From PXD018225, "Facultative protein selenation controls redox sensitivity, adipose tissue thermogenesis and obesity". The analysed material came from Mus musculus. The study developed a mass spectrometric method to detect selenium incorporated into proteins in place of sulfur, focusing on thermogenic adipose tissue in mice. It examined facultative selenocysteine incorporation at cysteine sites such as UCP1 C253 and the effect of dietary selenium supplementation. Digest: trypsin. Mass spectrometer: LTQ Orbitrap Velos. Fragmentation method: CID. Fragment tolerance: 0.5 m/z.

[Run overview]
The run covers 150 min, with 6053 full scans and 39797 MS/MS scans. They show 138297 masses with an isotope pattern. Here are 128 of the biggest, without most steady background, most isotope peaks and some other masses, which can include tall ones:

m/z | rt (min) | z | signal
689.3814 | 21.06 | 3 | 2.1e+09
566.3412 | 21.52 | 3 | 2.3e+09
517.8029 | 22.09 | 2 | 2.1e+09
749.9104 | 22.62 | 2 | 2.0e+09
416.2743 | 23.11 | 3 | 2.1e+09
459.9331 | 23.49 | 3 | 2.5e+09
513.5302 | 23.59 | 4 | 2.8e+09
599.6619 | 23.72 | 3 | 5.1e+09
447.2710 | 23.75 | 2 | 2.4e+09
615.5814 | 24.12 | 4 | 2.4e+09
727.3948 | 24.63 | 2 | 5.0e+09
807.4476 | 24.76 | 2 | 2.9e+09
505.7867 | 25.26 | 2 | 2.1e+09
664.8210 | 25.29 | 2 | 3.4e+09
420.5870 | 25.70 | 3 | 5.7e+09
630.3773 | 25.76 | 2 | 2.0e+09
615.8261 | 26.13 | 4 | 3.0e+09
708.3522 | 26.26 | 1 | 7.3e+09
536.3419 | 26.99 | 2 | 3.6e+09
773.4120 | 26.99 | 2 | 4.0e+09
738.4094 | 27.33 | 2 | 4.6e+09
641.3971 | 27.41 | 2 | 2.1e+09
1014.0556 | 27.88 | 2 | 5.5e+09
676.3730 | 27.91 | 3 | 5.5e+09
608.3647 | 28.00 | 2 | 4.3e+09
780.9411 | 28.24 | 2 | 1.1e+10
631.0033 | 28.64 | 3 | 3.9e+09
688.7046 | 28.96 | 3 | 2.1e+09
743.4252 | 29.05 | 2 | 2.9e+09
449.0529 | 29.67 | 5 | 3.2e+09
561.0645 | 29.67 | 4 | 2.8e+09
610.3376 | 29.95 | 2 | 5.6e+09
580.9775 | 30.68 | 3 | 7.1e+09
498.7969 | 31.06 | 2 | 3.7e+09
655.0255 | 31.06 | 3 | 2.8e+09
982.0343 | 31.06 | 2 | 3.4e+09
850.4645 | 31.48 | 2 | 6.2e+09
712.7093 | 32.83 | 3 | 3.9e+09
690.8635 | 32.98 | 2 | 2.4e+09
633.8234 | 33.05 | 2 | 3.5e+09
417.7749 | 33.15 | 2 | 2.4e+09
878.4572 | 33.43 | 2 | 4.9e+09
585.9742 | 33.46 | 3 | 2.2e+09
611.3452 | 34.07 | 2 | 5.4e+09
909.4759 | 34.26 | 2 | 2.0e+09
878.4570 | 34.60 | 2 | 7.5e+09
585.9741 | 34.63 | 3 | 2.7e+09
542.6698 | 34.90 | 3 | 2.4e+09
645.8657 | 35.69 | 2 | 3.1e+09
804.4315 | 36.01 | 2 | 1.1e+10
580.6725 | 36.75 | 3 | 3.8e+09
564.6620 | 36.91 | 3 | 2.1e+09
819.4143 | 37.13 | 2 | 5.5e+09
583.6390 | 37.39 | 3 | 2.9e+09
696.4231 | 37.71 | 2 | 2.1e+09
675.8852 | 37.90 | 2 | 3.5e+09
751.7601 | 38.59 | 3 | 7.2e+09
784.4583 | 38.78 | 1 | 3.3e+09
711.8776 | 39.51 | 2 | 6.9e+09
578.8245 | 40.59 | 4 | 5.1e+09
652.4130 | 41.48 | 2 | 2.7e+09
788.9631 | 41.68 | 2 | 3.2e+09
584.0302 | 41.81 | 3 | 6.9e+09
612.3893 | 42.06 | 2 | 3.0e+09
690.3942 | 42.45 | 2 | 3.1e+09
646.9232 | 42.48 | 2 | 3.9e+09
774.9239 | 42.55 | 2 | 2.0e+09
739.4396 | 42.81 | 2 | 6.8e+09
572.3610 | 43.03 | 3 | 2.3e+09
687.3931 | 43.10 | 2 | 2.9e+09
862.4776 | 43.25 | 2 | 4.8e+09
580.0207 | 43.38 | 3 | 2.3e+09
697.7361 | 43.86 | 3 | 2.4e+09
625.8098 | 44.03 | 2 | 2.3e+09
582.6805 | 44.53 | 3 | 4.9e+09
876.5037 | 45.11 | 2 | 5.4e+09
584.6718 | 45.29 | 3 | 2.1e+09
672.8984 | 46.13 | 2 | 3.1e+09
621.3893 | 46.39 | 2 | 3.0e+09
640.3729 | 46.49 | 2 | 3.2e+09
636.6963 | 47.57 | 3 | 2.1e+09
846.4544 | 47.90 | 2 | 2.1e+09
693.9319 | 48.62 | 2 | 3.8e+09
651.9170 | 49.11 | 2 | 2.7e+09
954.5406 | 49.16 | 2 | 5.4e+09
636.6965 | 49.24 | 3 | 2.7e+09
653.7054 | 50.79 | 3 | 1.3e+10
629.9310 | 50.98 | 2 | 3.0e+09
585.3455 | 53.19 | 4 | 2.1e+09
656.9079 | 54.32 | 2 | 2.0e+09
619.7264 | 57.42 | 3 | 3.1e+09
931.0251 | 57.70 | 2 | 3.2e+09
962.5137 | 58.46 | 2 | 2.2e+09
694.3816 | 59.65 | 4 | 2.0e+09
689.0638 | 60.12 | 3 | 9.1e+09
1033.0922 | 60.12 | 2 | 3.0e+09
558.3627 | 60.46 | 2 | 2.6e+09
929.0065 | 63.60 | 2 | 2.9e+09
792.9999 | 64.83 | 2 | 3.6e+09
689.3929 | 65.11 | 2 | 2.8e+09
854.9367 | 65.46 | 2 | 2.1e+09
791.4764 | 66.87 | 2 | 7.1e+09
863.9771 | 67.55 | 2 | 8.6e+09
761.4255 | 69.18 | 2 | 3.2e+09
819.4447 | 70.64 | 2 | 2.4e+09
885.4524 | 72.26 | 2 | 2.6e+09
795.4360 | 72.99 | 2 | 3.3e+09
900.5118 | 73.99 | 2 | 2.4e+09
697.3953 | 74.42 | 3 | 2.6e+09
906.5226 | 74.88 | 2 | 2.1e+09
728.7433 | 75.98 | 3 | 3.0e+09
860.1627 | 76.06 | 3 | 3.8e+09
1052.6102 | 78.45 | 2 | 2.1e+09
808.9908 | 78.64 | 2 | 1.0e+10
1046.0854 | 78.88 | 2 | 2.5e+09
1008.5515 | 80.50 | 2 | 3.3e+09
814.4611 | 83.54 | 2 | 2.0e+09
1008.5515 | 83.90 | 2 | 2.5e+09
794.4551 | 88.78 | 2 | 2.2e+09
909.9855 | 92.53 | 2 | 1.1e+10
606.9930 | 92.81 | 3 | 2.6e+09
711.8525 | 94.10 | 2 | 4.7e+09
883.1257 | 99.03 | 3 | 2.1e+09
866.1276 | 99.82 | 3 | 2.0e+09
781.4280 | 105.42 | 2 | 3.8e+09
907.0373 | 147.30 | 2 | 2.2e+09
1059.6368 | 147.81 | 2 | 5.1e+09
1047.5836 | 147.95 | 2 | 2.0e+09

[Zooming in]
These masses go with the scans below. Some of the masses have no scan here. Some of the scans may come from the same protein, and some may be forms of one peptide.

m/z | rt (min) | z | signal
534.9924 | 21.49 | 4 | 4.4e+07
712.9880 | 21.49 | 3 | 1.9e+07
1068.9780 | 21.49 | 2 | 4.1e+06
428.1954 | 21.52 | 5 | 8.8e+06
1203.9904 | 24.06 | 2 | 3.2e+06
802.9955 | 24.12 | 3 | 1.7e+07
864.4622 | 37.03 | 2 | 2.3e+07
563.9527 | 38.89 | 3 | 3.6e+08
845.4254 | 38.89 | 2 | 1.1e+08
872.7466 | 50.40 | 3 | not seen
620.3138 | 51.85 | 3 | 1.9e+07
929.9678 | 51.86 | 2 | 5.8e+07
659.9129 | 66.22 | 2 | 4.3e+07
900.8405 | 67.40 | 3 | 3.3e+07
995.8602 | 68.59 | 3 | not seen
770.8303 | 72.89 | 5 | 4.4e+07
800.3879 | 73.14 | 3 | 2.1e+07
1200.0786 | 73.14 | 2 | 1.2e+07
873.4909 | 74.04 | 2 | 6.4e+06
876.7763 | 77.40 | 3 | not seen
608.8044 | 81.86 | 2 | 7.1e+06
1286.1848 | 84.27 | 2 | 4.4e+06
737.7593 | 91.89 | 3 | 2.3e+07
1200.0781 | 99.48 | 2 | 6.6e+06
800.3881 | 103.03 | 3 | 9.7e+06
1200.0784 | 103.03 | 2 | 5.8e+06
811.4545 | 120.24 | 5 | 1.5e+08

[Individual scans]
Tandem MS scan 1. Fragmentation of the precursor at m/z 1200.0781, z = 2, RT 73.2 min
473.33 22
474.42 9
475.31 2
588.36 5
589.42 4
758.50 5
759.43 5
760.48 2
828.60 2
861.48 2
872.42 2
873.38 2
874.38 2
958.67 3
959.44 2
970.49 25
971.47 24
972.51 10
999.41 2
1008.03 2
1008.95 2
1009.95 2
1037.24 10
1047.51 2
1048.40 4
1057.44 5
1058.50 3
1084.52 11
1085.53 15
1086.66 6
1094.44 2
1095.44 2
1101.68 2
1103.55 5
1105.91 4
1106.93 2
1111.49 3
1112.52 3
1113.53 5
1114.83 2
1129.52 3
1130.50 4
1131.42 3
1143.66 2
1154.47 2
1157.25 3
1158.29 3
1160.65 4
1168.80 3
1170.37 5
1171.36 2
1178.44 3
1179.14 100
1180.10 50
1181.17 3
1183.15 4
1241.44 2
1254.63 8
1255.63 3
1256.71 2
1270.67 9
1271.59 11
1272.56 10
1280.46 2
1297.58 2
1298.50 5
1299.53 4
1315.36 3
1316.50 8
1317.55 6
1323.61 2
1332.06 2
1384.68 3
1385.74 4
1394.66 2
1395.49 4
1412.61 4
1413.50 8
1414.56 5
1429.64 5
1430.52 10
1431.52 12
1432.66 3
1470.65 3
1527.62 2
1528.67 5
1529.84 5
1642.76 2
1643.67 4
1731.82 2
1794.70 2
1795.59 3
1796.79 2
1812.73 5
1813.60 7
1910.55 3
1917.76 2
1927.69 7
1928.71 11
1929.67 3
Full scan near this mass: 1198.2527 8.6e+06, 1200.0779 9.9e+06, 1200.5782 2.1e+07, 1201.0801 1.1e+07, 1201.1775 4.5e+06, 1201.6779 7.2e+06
Matched peaks:
mz,ion
473.33,y2+ +PK(tmt)
588.36,y3+ +D
758.50,y5+ +GI
970.49,y7+ +PD
1084.52,y8+ +N
1270.67,y9+ +W
1642.76,y13+
1008.03,y17++
872.42,b8+
1129.52,b11+ +GSI
1429.64,b13+ +WN
1111.49,b11-H2O+
1297.58,b12-H2O+
1412.61,b13-NH3+
474.42,y2+ iso1
Interpretation: C(nem)VGVGESDGSIWNPDGIDPK(tmt) - 0.90
From: Glutamate dehydrogenase 1, mitochondrial (Glud1, P26443)

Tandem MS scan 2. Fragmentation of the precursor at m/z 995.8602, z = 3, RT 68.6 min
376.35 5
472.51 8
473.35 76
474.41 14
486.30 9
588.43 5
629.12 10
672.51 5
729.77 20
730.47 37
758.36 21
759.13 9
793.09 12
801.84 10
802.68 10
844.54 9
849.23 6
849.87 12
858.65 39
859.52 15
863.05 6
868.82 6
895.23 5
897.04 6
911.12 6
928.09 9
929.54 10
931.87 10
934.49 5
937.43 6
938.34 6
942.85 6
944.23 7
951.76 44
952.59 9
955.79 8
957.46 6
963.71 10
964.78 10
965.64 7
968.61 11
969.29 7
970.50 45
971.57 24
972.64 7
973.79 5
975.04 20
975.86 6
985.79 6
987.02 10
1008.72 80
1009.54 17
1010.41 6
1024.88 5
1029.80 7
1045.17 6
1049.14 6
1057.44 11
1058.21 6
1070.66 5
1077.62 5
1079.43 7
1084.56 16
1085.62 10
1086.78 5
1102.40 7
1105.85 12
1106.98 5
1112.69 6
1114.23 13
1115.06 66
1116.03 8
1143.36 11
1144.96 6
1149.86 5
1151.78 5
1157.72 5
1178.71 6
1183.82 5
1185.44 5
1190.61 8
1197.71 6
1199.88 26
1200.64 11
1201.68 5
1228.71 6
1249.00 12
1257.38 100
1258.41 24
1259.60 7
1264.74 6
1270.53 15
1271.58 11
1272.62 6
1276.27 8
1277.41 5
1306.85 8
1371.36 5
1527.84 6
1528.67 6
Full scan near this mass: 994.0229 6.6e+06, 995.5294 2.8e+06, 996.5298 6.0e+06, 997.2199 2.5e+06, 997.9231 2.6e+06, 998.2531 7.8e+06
Compared with scan 1, the neutral mass is about 586.42 Da heavier. Recurring here: scan 1's y2+, y3+, y7+, y8+ and y9+.
Matched peaks:
mz,ion
376.35,y1+ +K(tmt)
473.35,y2+ +P
588.43,y3+ +D
970.50,y7+
1084.56,y8+ +N
1270.53,y9+ +W
1527.84,y12+ +GSI
486.30,b4++
1070.66,b5+ +V
629.12,b7++ +GE
729.77,b9++ +SD
801.84,b11++ +GS
858.65,b12++ +I
951.76,b13++ +W
1008.72,b14++ +N
1057.44,b15++ +P
1143.36,b17++ +DG
1257.38,b19++ +ID
793.09,b11-H2O++
1190.61,b18-H2O++
1228.71,a7+
758.36,y5+ or b10++
1199.88,b18++ or y20++
474.41,y2+ iso1
1085.62,y8+ iso1
1271.58,y9+ iso1
1528.67,y12+ iso1
Interpretation: (tmt)-K(tmt)C(nem)VGVGESDGSIWNPDGIDPK(tmt) - 0.99
From: Glutamate dehydrogenase 1, mitochondrial (Glud1, P26443)

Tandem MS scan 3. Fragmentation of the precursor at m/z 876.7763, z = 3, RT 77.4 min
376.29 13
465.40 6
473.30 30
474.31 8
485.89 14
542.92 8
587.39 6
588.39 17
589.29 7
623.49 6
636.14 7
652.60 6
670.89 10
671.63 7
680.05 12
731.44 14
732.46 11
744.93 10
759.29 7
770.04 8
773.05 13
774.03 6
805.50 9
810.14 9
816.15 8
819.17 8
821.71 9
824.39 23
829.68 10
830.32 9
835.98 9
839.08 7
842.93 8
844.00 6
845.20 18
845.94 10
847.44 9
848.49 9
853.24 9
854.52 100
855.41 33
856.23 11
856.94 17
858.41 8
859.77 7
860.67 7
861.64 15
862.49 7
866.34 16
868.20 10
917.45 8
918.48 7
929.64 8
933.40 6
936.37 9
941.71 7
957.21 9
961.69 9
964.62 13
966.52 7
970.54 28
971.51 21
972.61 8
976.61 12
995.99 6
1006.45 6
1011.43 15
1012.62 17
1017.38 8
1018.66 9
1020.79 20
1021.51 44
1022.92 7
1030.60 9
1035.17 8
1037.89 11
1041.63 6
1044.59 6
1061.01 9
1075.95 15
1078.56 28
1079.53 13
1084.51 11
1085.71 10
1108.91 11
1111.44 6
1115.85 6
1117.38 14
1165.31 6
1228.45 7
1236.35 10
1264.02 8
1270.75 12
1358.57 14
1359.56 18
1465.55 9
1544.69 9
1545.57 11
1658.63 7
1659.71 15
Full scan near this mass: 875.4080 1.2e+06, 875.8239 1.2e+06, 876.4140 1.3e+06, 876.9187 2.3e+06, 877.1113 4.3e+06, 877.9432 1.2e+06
Compared with scan 1, the neutral mass is about 229.17 Da heavier. The peaks in common include that scan's y2+, y3+, y7+, y8+ and y9+. Moved by the same mass: that scan's b11+ to 1358.57, b13+ to 1658.63.
Matched peaks:
mz,ion
376.29,y1+ +K(tmt)
473.30,y2+ +P
588.39,y3+ +D
970.54,y7+
485.89,y7++
1084.51,y8+ +N
542.92,y8++
1270.75,y9+ +W
623.49,b10++
1358.57,b11+ +I
680.05,b11++
1544.69,b12+ +W
773.05,b12++
1658.63,b13+ +N
964.62,b16++ +PDG
1078.56,b18++ +ID
670.89,b11-H2O++
474.31,y2+ iso1
589.29,y3+ iso1
971.51,y7+ iso1
1545.57,b12+ iso1
Interpretation: (tmt)-C(nem)VGVGESDGSIWNPDGIDPK(tmt) - 0.90
From: Glutamate dehydrogenase 1, mitochondrial (Glud1, P26443)

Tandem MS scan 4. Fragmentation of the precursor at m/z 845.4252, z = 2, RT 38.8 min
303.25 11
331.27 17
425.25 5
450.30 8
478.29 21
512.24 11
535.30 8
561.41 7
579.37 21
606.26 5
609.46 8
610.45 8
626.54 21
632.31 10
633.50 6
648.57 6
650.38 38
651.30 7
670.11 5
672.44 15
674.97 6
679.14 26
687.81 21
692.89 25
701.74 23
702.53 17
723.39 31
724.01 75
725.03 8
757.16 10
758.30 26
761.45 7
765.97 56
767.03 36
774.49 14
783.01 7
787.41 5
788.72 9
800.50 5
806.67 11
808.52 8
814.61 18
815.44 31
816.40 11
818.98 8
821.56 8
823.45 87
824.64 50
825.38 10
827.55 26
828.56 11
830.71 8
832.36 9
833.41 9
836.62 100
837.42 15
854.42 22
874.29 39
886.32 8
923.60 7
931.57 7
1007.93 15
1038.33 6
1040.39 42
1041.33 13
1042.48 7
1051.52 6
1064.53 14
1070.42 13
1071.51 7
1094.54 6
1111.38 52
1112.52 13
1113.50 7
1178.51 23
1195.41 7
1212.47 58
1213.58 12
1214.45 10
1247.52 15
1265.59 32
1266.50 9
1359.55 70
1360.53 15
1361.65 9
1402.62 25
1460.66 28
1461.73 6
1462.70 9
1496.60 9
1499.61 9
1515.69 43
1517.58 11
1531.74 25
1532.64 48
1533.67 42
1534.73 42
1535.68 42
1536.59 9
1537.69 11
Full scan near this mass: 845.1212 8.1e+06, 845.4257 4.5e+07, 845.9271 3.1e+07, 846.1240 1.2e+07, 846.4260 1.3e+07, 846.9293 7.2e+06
Matched peaks:
mz,ion
425.25,y3+ +HLR
512.24,y4+ +S
854.42,y6+ +C(nem)N
1040.39,y7+ +W
1111.38,y8+ +A
1212.47,y9+ +T
1359.55,y10+ +F
331.27,b1+ +(tmt)-T
478.29,b2+ +F
579.37,b3+ +T
650.38,b4+ +A
1064.53,b6+ +WC(nem)
1178.51,b7+ +N
1265.59,b8+ +S
1402.62,b9+ +H
701.74,b9++
1515.69,b10+ +L
758.30,b10++
1094.54,y8-NH3+
1195.41,y9-NH3+
561.41,b3-H2O+
632.31,b4-H2O+
1247.52,b8-H2O+
303.25,a1+
450.30,a2+
836.62,parent-H2O++
651.30,b4+ iso1
1041.33,y7+ iso1
1112.52,y8+ iso1
1213.58,y9+ iso1
1266.50,b8+ iso1
1360.53,y10+ iso1
Interpretation: (tmt)-TFTAWC(nem)NSHLR - 0.99
From: Alpha-actinin-4 (Actn4, P57780) (or a close relative)

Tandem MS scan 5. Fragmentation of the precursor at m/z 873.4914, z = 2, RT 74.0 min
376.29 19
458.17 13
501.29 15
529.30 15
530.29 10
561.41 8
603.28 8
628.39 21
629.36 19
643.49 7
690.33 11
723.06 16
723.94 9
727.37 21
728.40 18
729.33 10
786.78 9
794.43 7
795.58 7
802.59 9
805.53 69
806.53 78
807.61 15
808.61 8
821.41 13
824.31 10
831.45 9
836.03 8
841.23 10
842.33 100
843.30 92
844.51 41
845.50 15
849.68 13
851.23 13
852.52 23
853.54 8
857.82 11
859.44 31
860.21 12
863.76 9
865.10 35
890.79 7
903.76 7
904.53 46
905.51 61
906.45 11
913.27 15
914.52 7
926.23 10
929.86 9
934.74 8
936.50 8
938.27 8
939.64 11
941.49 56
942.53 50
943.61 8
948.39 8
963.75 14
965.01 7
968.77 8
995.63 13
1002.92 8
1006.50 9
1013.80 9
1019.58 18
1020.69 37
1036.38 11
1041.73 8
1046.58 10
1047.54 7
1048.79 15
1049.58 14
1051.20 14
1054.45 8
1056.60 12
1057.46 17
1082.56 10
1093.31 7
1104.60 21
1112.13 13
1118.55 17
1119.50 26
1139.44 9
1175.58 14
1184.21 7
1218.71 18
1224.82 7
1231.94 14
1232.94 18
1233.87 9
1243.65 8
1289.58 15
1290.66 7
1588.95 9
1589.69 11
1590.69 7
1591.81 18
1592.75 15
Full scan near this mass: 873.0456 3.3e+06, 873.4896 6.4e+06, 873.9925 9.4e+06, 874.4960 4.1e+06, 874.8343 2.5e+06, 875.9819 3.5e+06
Matched peaks:
mz,ion
376.29,y1+ +K(tmt)
561.41,y4+ +GGA
805.53,y6+ +PF
904.53,y7+ +V
1019.58,y8+ +D
1118.55,y9+ +V
458.17,b1+ +(tmt)-C(nem)
529.30,b2+ +A
628.39,b3+ +V
727.37,b4+ +V
842.33,b5+ +D
941.49,b6+ +V
690.33,y5-H2O+
501.29,a2+
Interpretation: (tmt)-C(nem)AVVDVPFGGAK(tmt) - 0.99
From: Glutamate dehydrogenase 1, mitochondrial (Glud1, P26443)

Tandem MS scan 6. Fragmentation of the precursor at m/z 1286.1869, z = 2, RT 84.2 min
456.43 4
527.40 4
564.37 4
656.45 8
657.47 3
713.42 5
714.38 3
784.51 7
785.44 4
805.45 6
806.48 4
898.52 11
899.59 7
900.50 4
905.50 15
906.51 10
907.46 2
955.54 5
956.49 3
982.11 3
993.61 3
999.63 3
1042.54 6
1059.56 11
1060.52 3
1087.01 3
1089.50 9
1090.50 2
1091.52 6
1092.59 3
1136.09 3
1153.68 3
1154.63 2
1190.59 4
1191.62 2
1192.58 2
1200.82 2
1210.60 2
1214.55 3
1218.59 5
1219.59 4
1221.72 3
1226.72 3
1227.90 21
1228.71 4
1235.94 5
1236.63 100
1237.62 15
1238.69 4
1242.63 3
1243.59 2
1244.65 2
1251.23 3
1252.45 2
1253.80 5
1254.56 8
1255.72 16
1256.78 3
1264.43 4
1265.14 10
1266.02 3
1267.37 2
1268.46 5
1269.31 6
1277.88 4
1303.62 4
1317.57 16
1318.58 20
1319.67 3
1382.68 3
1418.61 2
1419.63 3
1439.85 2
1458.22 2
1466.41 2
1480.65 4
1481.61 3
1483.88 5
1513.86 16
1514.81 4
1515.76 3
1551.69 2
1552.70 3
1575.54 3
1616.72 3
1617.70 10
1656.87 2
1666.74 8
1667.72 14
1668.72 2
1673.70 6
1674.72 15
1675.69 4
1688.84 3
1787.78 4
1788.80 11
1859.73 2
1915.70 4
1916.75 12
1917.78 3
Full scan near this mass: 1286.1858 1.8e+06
Matched peaks:
mz,ion
564.37,y4+
905.50,y6+ +K(succ)I
1091.52,y8+ +AD
1317.57,y10+ +PE
1418.61,y11+ +T
1616.72,y13+ +PT
1673.70,y14+ +G
1787.78,y15+ +N
456.43,b2+ +(tmt)-II
527.40,b3+ +A
656.45,b4+ +E
713.42,b5+ +G
784.51,b6+ +A
898.52,b7+ +N
955.54,b8+ +G
1153.68,b10+ +PT
1254.56,b11+ +T
1480.65,b13+ +PE
1551.69,b14+ +A
1666.74,b15+ +D
1236.63,b11-H2O+
657.47,b4+ iso1
714.38,b5+ iso1
785.44,b6+ iso1
899.59,b7+ iso1
906.51,y6+ iso1
956.49,b8+ iso1
1092.59,y8+ iso1
1154.63,b10+ iso1
1481.61,b13+ iso1
Interpretation: (tmt)-IIAEGANGPTTPEADK(succ)IFLER - 0.85
From: Glutamate dehydrogenase 1, mitochondrial (Glud1, P26443)

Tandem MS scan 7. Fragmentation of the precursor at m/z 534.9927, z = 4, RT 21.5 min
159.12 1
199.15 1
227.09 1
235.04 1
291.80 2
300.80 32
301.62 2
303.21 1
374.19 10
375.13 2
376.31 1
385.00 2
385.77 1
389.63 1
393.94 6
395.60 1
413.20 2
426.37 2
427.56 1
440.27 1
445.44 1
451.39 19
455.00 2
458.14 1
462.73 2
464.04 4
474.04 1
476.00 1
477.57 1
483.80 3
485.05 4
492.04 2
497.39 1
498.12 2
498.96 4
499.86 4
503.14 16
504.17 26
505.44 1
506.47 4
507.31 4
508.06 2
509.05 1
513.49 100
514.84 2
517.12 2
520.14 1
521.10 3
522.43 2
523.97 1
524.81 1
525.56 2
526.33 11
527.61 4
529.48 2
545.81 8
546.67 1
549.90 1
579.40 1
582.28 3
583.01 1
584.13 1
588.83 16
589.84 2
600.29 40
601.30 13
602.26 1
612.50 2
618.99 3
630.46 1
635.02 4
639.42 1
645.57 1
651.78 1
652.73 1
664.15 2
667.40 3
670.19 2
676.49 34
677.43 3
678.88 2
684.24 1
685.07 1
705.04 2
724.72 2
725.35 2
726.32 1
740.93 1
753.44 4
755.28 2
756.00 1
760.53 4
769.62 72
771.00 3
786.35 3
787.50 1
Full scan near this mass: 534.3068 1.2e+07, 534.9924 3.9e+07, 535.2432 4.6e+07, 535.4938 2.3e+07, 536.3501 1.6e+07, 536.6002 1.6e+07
Matched peaks:
mz,ion
374.19,y3+ +AQR
503.14,y4+ +E
600.29,y5+ +P
300.80,y5++
786.35,y6+ +W
676.49,b8++
769.62,b9++ +W
513.49,b9+++
545.81,b10+++ +P
588.83,b11+++ +E
582.28,y5-H2O+
451.39,y7++ or b8+++
375.13,y3+ iso1
787.50,y6+ iso1
Interpretation: (tmt)-PHHDYC(nem)EDWPEAQR - 0.99
From: ER membrane protein complex subunit 8 (Emc8, O70378)

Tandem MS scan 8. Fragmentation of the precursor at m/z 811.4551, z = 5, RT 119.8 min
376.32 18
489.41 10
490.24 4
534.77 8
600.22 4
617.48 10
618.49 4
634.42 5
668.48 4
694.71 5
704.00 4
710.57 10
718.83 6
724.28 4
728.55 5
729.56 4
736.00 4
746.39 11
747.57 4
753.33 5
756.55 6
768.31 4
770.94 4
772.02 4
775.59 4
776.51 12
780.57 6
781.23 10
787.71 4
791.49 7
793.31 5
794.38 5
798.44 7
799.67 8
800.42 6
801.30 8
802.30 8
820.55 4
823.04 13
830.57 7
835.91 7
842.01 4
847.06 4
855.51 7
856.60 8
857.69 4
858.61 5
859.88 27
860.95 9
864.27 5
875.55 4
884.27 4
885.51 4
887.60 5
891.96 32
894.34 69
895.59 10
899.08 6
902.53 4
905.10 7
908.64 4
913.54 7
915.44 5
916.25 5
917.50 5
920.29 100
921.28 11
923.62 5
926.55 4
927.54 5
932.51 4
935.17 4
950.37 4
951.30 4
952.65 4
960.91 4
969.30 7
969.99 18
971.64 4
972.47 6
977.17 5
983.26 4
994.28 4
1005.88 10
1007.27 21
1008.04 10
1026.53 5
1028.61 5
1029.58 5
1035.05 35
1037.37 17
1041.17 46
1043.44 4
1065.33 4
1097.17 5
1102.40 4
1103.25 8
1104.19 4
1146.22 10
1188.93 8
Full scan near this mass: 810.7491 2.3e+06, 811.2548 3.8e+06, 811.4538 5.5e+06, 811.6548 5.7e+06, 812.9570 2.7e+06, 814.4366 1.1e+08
Matched peaks: no ion series assigned
Interpretation: no reliable match

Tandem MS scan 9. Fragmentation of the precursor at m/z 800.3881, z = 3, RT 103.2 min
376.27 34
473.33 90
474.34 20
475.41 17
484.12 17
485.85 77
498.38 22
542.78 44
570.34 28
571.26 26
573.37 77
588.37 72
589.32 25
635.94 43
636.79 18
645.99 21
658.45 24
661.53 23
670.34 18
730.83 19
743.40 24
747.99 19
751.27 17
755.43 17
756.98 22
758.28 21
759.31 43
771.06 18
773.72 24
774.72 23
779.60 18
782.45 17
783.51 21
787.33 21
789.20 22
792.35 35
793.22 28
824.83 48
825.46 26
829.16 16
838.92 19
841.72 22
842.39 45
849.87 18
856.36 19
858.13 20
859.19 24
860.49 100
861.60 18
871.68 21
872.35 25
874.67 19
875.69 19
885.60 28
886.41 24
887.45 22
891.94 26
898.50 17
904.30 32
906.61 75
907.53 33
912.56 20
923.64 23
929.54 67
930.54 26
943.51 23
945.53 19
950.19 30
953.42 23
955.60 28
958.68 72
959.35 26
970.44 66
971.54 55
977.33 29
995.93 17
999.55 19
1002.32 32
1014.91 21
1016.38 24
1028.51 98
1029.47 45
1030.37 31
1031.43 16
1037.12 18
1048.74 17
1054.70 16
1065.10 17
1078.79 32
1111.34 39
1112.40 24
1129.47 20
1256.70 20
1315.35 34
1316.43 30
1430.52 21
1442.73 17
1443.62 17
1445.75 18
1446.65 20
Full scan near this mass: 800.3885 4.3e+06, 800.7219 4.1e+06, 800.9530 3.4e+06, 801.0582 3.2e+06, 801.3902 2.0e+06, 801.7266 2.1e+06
The same neutral mass as scan 1, in a different charge state, but 30 min later. Recurring here: scan 1's b8+, b11+, y2+, y3+, y5+ and y7+.
Matched peaks:
mz,ion
376.27,y1+ +K(tmt)
473.33,y2+ +P
588.37,y3+ +D
758.28,y5+ +GI
970.44,y7+ +PD
485.85,y7++
542.78,y8++ +N
635.94,y9++ +W
958.68,y16++
484.12,b4+
670.34,b6+ +GE
872.35,b8+ +SD
1016.38,b10+ +GS
1129.47,b11+ +I
658.45,b12++ +W
849.87,b16++
906.61,b17++ +I
570.34,y3-H2O+
474.34,y2+ iso1
589.32,y3+ iso1
Interpretation: C(nem)VGVGESDGSIWNPDGIDPK(tmt) - 0.99
From: Glutamate dehydrogenase 1, mitochondrial (Glud1, P26443)

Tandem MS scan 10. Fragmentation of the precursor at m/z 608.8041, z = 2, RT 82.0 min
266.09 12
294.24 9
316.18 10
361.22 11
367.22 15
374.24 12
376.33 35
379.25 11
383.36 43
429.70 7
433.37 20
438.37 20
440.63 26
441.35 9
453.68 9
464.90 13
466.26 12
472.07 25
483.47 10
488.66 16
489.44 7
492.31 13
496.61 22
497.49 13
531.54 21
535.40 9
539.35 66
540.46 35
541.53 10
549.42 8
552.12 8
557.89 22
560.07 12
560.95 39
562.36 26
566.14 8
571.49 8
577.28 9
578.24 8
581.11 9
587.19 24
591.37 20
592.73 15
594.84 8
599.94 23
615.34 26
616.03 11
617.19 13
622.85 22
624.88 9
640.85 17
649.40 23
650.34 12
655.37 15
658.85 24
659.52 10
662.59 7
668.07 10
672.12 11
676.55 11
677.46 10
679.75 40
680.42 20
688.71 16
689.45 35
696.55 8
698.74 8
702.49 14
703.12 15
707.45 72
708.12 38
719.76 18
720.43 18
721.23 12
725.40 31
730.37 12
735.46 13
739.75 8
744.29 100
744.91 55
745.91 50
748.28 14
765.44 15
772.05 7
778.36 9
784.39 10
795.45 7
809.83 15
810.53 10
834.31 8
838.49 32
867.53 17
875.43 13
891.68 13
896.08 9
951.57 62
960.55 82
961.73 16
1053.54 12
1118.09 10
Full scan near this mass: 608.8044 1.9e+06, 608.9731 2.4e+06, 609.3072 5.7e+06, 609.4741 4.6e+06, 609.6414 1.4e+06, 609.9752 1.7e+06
Matched peaks: no ion series assigned
Interpretation: unknown

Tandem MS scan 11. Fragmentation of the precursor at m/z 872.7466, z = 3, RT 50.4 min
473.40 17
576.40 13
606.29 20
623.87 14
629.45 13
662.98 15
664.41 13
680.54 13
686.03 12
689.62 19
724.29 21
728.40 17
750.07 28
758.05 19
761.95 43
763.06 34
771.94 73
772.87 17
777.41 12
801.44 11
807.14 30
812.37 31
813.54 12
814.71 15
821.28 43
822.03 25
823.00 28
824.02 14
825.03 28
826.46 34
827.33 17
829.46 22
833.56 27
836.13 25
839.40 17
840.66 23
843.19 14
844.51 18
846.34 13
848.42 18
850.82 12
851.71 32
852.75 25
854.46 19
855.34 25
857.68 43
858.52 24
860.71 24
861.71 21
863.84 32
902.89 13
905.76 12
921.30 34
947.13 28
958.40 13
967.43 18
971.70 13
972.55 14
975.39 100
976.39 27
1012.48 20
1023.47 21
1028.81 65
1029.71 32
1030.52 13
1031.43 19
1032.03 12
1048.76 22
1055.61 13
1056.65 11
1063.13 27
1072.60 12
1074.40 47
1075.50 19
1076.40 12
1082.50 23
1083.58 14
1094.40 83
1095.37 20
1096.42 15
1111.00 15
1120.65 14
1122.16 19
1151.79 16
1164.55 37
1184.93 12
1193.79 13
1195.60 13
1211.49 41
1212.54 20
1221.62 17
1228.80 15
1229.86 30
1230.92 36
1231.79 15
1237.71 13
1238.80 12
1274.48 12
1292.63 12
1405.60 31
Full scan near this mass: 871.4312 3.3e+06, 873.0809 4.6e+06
Matched peaks:
mz,ion
812.37,y6+
975.39,y7+ +Y
1074.40,y8+ +V
1211.49,y9+ +H
606.29,y9++
662.98,y10++ +I
761.95,y12++ +PT
947.13,y15++ +C(nem)AA
1120.65,y18++ +TMD
724.29,b4+
1023.47,b6+ +C(nem)A
1094.40,b7+ +A
1405.60,b10+ +PTI
771.94,b11++ +H
821.28,b12++ +V
902.89,b13++ +Y
967.43,b14++ +E
1031.43,b15++ +Q
1164.55,b17++ +HE
1221.62,b18++ +N
1274.48,b9-H2O+
813.54,y6+ iso1
976.39,y7+ iso1
1075.50,y8+ iso1
1095.37,b7+ iso1
1212.54,y9+ iso1
Interpretation: (tmt)-FTMDC(nem)AAPTIHVYEQHENR - 0.99
From: ER membrane protein complex subunit 8 (Emc8, O70378)

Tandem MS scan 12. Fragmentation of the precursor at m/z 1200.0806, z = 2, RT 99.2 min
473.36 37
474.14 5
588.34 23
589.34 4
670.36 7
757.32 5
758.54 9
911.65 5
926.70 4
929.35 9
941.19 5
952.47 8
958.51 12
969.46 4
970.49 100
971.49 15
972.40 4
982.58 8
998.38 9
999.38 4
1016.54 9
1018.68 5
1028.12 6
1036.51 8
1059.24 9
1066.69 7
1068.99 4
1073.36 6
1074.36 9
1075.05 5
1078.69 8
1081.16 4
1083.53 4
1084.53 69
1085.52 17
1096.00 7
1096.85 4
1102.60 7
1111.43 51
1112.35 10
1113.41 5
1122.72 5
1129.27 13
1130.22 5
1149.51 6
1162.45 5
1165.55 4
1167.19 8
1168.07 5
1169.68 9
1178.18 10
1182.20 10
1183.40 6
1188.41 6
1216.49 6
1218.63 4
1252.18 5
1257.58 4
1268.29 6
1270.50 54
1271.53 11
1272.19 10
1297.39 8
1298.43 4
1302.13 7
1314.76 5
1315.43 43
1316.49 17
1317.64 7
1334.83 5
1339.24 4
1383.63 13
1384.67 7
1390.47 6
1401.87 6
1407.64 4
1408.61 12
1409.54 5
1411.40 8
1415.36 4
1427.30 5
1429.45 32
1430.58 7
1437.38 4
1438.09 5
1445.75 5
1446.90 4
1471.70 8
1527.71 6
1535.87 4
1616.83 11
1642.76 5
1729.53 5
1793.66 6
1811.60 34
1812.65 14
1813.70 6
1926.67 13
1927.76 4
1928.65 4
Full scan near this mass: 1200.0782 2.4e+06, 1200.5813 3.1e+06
The same neutral mass as scan 9, in a different charge state, but 4 min earlier. Recurring here: scan 9's b6+, b11+, y2+, y3+, y5+, y7+ and y16++.
Matched peaks:
mz,ion
473.36,y2+ +PK(tmt)
588.34,y3+ +D
758.54,y5+ +GI
970.49,y7+ +PD
1084.53,y8+ +N
1270.50,y9+ +W
1383.63,y10+ +I
1527.71,y12+ +GS
1642.76,y13+ +D
958.51,y16++ +GES
1036.51,y18++ +GV
670.36,b6+
757.32,b7+ +S
929.35,b9+ +DG
1129.27,b11+ +SI
1315.43,b12+ +W
1429.45,b13+ +N
1811.60,b17+
1926.67,b18+ +D
952.47,y7-H2O+
998.38,b10-H2O+
1111.43,b11-H2O+
1297.39,b12-H2O+
1411.40,b13-H2O+
1793.66,b17-H2O+
589.34,y3+ iso1
971.49,y7+ iso1
999.38,b10-H2O+ iso1
1085.52,y8+ iso1
1112.35,b11-H2O+ iso1
1130.22,b11+ iso1
1271.53,y9+ iso1
1298.43,b12-H2O+ iso1
1316.49,b12+ iso1
1384.67,y10+ iso1
1430.58,b13+ iso1
1812.65,b17+ iso1
1927.76,b18+ iso1
Interpretation: C(nem)VGVGESDGSIWNPDGIDPK(tmt) - 0.99
From: Glutamate dehydrogenase 1, mitochondrial (Glud1, P26443)

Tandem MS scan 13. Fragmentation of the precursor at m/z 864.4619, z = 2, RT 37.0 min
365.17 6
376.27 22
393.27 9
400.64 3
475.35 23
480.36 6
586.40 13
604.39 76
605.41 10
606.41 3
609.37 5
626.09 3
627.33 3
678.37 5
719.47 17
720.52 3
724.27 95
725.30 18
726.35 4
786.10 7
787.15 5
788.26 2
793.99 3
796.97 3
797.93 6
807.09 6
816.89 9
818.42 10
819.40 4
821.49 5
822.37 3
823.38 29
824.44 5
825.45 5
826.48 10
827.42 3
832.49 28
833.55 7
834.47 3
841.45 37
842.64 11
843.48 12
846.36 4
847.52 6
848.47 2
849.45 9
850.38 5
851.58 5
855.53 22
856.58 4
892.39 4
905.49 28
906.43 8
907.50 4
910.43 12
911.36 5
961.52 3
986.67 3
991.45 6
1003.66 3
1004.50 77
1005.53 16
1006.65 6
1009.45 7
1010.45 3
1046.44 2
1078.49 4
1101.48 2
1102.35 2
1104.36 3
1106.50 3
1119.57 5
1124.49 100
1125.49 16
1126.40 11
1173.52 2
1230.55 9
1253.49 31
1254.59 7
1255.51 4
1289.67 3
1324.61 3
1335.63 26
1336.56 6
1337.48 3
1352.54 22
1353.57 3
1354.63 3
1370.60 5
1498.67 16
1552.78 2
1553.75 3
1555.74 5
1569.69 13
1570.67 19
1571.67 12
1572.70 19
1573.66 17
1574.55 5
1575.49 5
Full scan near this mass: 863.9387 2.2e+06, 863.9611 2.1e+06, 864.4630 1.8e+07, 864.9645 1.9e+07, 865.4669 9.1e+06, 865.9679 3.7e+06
Matched peaks:
mz,ion
376.27,y1+ +K(tmt)
475.35,y2+ +V
604.39,y3+ +E
719.47,y4+ +D
818.42,y5+ +V
905.49,y6+ +S
1004.50,y7+ +V
1119.57,y8+ +D
1335.63,y10+ +ST(fo)
393.27,b1+ +(tmt)-Y
480.36,b2+ +S
609.37,b3+ +T(fo)
724.27,b4+ +D
823.38,b5+ +V
910.43,b6+ +S
1009.45,b7+ +V
1124.49,b8+ +D
1253.49,b9+ +E
1352.54,b10+ +V
586.40,y3-H2O+
1101.48,y8-H2O+
1230.55,y9-H2O+
892.39,b6-H2O+
991.45,b7-H2O+
1106.50,b8-H2O+
365.17,a1+
1324.61,a10+
855.53,parent-H2O++
605.41,y3+ iso1
720.52,y4+ iso1
725.30,b4+ iso1
819.40,y5+ iso1
824.44,b5+ iso1
906.43,y6+ iso1
911.36,b6+ iso1
1005.53,y7+ iso1
1010.45,b7+ iso1
1125.49,b8+ iso1
1254.59,b9+ iso1
1336.56,y10+ iso1
1353.57,b10+ iso1
Interpretation: (tmt)-YST(fo)DVSVDEVK(tmt) - 0.80; (tmt)-YS(fo)TDVSVDEVK(tmt) - 0.10
The fragments leave the site open.
From: Glutamate dehydrogenase 1, mitochondrial (Glud1, P26443)

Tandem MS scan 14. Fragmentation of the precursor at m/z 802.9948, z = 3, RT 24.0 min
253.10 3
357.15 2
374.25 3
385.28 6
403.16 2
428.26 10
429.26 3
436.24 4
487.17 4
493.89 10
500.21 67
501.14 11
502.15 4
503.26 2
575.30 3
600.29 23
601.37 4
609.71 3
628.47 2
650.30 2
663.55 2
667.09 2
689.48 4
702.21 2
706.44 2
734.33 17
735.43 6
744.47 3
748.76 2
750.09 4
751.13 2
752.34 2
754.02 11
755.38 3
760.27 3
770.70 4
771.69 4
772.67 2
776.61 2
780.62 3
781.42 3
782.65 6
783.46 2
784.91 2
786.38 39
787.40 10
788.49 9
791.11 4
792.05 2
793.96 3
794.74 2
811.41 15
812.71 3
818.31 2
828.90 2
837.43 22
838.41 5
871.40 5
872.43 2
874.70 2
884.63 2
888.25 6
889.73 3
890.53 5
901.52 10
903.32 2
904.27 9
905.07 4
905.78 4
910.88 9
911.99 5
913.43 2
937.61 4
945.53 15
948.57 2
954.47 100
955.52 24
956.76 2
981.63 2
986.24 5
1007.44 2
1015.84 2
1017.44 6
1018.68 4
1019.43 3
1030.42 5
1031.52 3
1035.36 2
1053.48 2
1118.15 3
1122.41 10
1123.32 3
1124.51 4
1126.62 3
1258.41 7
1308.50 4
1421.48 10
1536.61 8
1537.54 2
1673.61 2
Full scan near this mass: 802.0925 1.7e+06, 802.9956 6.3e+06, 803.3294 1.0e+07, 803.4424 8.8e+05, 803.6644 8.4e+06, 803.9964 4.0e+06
Against scan 7, the neutral mass is about 270.02 Da heavier. Shared peaks include that scan's y3+, y5+ and y6+. Shifted by that mass, divided by the ion's charge: scan 7's b8++ to 811.41 (b11++ here), b9++ to 904.27 (b12++ here).
Matched peaks:
mz,ion
374.25,y3+ +AQR
600.29,y5+ +PE
786.38,y6+ +W
901.52,y7+ +D
1030.42,y8+ +E
1258.41,y9+ +C(nem)
1421.48,y10+ +Y
1536.61,y11+ +D
1673.61,y12+ +H
837.43,y12++
905.78,y13++ +H
954.47,y14++ +P
385.28,b2+ +C(nem)R
500.21,b3+ +D
734.33,b5+ +PH
871.40,b6+ +H
436.24,b6++
493.89,b7++ +D
575.30,b8++ +Y
689.48,b9++ +C(nem)
754.02,b10++ +E
811.41,b11++ +D
904.27,b12++ +W
1017.44,b14++ +PE
945.53,y14-H2O++
501.14,b3+ iso1
601.37,y5+ iso1
735.43,b5+ iso1
787.40,y6+ iso1
872.43,b6+ iso1
1031.52,y8+ iso1
1537.54,y11+ iso1
Interpretation: C(nem)RDPHHDYC(nem)EDWPEAQR - 0.99
From: ER membrane protein complex subunit 8 (Emc8, O70378)

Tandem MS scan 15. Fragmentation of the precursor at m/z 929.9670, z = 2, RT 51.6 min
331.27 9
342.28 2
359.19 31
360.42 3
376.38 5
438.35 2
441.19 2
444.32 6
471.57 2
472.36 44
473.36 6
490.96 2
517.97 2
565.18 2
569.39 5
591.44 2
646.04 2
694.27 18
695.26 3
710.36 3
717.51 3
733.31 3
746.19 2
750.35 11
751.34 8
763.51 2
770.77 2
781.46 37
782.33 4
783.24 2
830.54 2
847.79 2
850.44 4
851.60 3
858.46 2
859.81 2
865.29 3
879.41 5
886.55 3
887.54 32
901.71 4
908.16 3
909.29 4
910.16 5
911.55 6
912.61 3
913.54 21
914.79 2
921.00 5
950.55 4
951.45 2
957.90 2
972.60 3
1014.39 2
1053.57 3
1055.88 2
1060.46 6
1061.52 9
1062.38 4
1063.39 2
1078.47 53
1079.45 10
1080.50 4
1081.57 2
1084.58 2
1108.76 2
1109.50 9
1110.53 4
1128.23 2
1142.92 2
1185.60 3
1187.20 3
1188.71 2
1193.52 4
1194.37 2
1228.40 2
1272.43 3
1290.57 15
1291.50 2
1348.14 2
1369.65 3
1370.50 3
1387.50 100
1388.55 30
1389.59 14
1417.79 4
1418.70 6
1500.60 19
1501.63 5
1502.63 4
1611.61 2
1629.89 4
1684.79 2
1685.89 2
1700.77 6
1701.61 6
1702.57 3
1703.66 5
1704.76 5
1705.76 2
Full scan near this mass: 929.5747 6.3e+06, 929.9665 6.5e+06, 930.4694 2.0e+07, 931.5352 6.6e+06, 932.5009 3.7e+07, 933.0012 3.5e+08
Matched peaks:
mz,ion
750.35,y5+
879.41,y6+ +E
950.55,y7+ +A
1078.47,y8+ +Q
1193.52,y9+ +D
1290.57,y10+ +P
1387.50,y11+ +P
694.27,y11++
472.36,b2+ +(tmt)-EL
569.39,b3+ +P
781.46,b5+ +PD
1109.50,b8+ +QAE
1684.79,b12+
733.31,y5-NH3+
1060.46,y8-H2O+
1061.52,y8-NH3+
1369.65,y11-H2O+
1370.50,y11-NH3+
331.27,a1+
444.32,a2+
359.19,y3+ or b1+
1500.60,y12+ or b10+
921.00,parent-H2O++
473.36,b2+ iso1
782.33,b5+ iso1
951.45,y7+ iso1
1062.38,y8-NH3+ iso1
1079.45,y8+ iso1
1110.53,b8+ iso1
1194.37,y9+ iso1
1291.50,y10+ iso1
1388.55,y11+ iso1
1685.89,b12+ iso1
Interpretation: (tmt)-ELPPDQAEYC(nem)IAR - 0.99
From: Alpha-actinin-4 (Actn4, P57780) (or a close relative)

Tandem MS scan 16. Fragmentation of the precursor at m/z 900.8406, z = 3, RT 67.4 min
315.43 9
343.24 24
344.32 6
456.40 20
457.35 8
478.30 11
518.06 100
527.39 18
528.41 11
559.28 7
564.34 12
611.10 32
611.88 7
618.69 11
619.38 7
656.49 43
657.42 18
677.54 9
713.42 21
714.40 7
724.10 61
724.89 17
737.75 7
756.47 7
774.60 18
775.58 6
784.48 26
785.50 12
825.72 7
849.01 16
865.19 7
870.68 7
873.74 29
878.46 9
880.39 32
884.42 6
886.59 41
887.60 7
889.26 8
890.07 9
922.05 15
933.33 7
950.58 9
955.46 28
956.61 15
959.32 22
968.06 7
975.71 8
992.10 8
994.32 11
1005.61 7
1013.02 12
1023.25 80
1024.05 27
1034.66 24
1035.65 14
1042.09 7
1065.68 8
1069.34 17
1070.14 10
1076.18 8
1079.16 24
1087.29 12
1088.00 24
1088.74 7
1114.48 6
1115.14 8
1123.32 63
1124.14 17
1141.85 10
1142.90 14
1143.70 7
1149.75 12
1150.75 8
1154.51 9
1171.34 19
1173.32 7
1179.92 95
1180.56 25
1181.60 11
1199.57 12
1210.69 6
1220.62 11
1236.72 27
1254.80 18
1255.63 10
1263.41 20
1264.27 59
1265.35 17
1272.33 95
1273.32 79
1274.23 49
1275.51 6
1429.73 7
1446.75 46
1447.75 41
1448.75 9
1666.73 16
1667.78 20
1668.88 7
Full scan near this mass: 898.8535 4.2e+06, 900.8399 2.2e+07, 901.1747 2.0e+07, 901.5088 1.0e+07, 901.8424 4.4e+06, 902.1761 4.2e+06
Compared with scan 6, the neutral mass is about 129.14 Da heavier. Shared peaks include scan 6's b2+, b3+, b4+, b5+, b6+, b8+, b15+ and y4+. Moved by the same mass: that scan's y6+ to 1034.66, y8+ to 1220.62, y10+ to 1446.75.
Matched peaks:
mz,ion
564.34,y4+
677.54,y5+ +I
1034.66,y6+ +K(tmt)
518.06,y6++
1149.75,y7+ +D
1220.62,y8+ +A
611.10,y8++
1446.75,y10+ +PE
724.10,y10++
774.60,y11++ +T
873.74,y13++ +PT
959.32,y15++ +NG
1023.25,y17++ +GA
1088.00,y18++ +E
1123.32,y19++ +A
1179.92,y20++ +I
343.24,b1+ +(tmt)-I
456.40,b2+ +I
527.39,b3+ +A
656.49,b4+ +E
713.42,b5+ +G
784.48,b6+ +A
955.46,b8+ +NG
1666.73,b15+
1013.02,b16++ +K(tmt)
1069.34,b17++ +I
1142.90,b18++ +F
1199.57,b19++ +L
1429.73,y10-NH3+
1236.72,b11-H2O+
756.47,a6+
1254.80,b20-H2O++ or b11+
457.35,b2+ iso1
657.42,b4+ iso1
714.40,b5+ iso1
785.50,b6+ iso1
956.61,b8+ iso1
1035.65,y6+ iso1
1150.75,y7+ iso1
1447.75,y10+ iso1
1667.78,b15+ iso1
Interpretation: (tmt)-IIAEGANGPTTPEADK(tmt)IFLER - 0.99
From: Glutamate dehydrogenase 1, mitochondrial (Glud1, P26443)

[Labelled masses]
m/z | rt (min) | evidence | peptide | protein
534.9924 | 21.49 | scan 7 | (tmt)-PHHDYC(nem)EDWPEAQR | Emc8
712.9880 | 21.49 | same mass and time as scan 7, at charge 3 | (tmt)-PHHDYC(nem)EDWPEAQR | Emc8
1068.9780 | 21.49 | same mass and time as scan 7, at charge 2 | (tmt)-PHHDYC(nem)EDWPEAQR | Emc8
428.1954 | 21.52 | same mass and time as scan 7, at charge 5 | (tmt)-PHHDYC(nem)EDWPEAQR | Emc8
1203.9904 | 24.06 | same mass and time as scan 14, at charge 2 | C(nem)RDPHHDYC(nem)EDWPEAQR | Emc8
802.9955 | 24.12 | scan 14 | C(nem)RDPHHDYC(nem)EDWPEAQR | Emc8
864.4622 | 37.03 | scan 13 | (tmt)-YST(fo)DVSVDEVK(tmt) (site uncertain) | Glud1
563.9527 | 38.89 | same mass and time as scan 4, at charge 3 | (tmt)-TFTAWC(nem)NSHLR | Actn4 (or a close relative)
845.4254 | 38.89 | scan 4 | (tmt)-TFTAWC(nem)NSHLR | Actn4 (or a close relative)
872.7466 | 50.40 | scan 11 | (tmt)-FTMDC(nem)AAPTIHVYEQHENR | Emc8
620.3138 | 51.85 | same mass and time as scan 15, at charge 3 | (tmt)-ELPPDQAEYC(nem)IAR | Actn4 (or a close relative)
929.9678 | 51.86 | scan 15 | (tmt)-ELPPDQAEYC(nem)IAR | Actn4 (or a close relative)
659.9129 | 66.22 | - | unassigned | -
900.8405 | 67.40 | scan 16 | (tmt)-IIAEGANGPTTPEADK(tmt)IFLER | Glud1
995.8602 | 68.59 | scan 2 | (tmt)-K(tmt)C(nem)VGVGESDGSIWNPDGIDPK(tmt) | Glud1
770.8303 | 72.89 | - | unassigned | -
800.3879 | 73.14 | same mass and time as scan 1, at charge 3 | C(nem)VGVGESDGSIWNPDGIDPK(tmt) | Glud1
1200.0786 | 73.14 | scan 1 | C(nem)VGVGESDGSIWNPDGIDPK(tmt) | Glud1
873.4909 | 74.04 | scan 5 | (tmt)-C(nem)AVVDVPFGGAK(tmt) | Glud1
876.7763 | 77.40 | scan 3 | (tmt)-C(nem)VGVGESDGSIWNPDGIDPK(tmt) | Glud1
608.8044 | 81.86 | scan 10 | unassigned | -
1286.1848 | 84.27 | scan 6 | (tmt)-IIAEGANGPTTPEADK(succ)IFLER | Glud1
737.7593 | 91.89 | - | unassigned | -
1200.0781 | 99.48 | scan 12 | C(nem)VGVGESDGSIWNPDGIDPK(tmt) | Glud1
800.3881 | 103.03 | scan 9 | C(nem)VGVGESDGSIWNPDGIDPK(tmt) | Glud1
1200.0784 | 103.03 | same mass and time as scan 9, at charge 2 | C(nem)VGVGESDGSIWNPDGIDPK(tmt) | Glud1
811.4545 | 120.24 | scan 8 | unassigned | -

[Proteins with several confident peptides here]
- Scans 1, 2, 3, 5, 6, 9, 12, 13 and 16: 5 peptides of Glutamate dehydrogenase 1, mitochondrial (Glud1, P26443). These scans cover residues 152-162, 172-183, 326-346 and 400-420 of its 558 residues.
- Scans 4 and 15: 2 peptides of Alpha-actinin-4 (Actn4, P57780). These scans cover residues 56-66 and 871-883 of its 912 residues. Each could also come from a close relative.
- Scans 7, 11 and 14: 3 peptides of ER membrane protein complex subunit 8 (Emc8, O70378). These scans cover residues 129-147 and 150-166 of its 207 residues.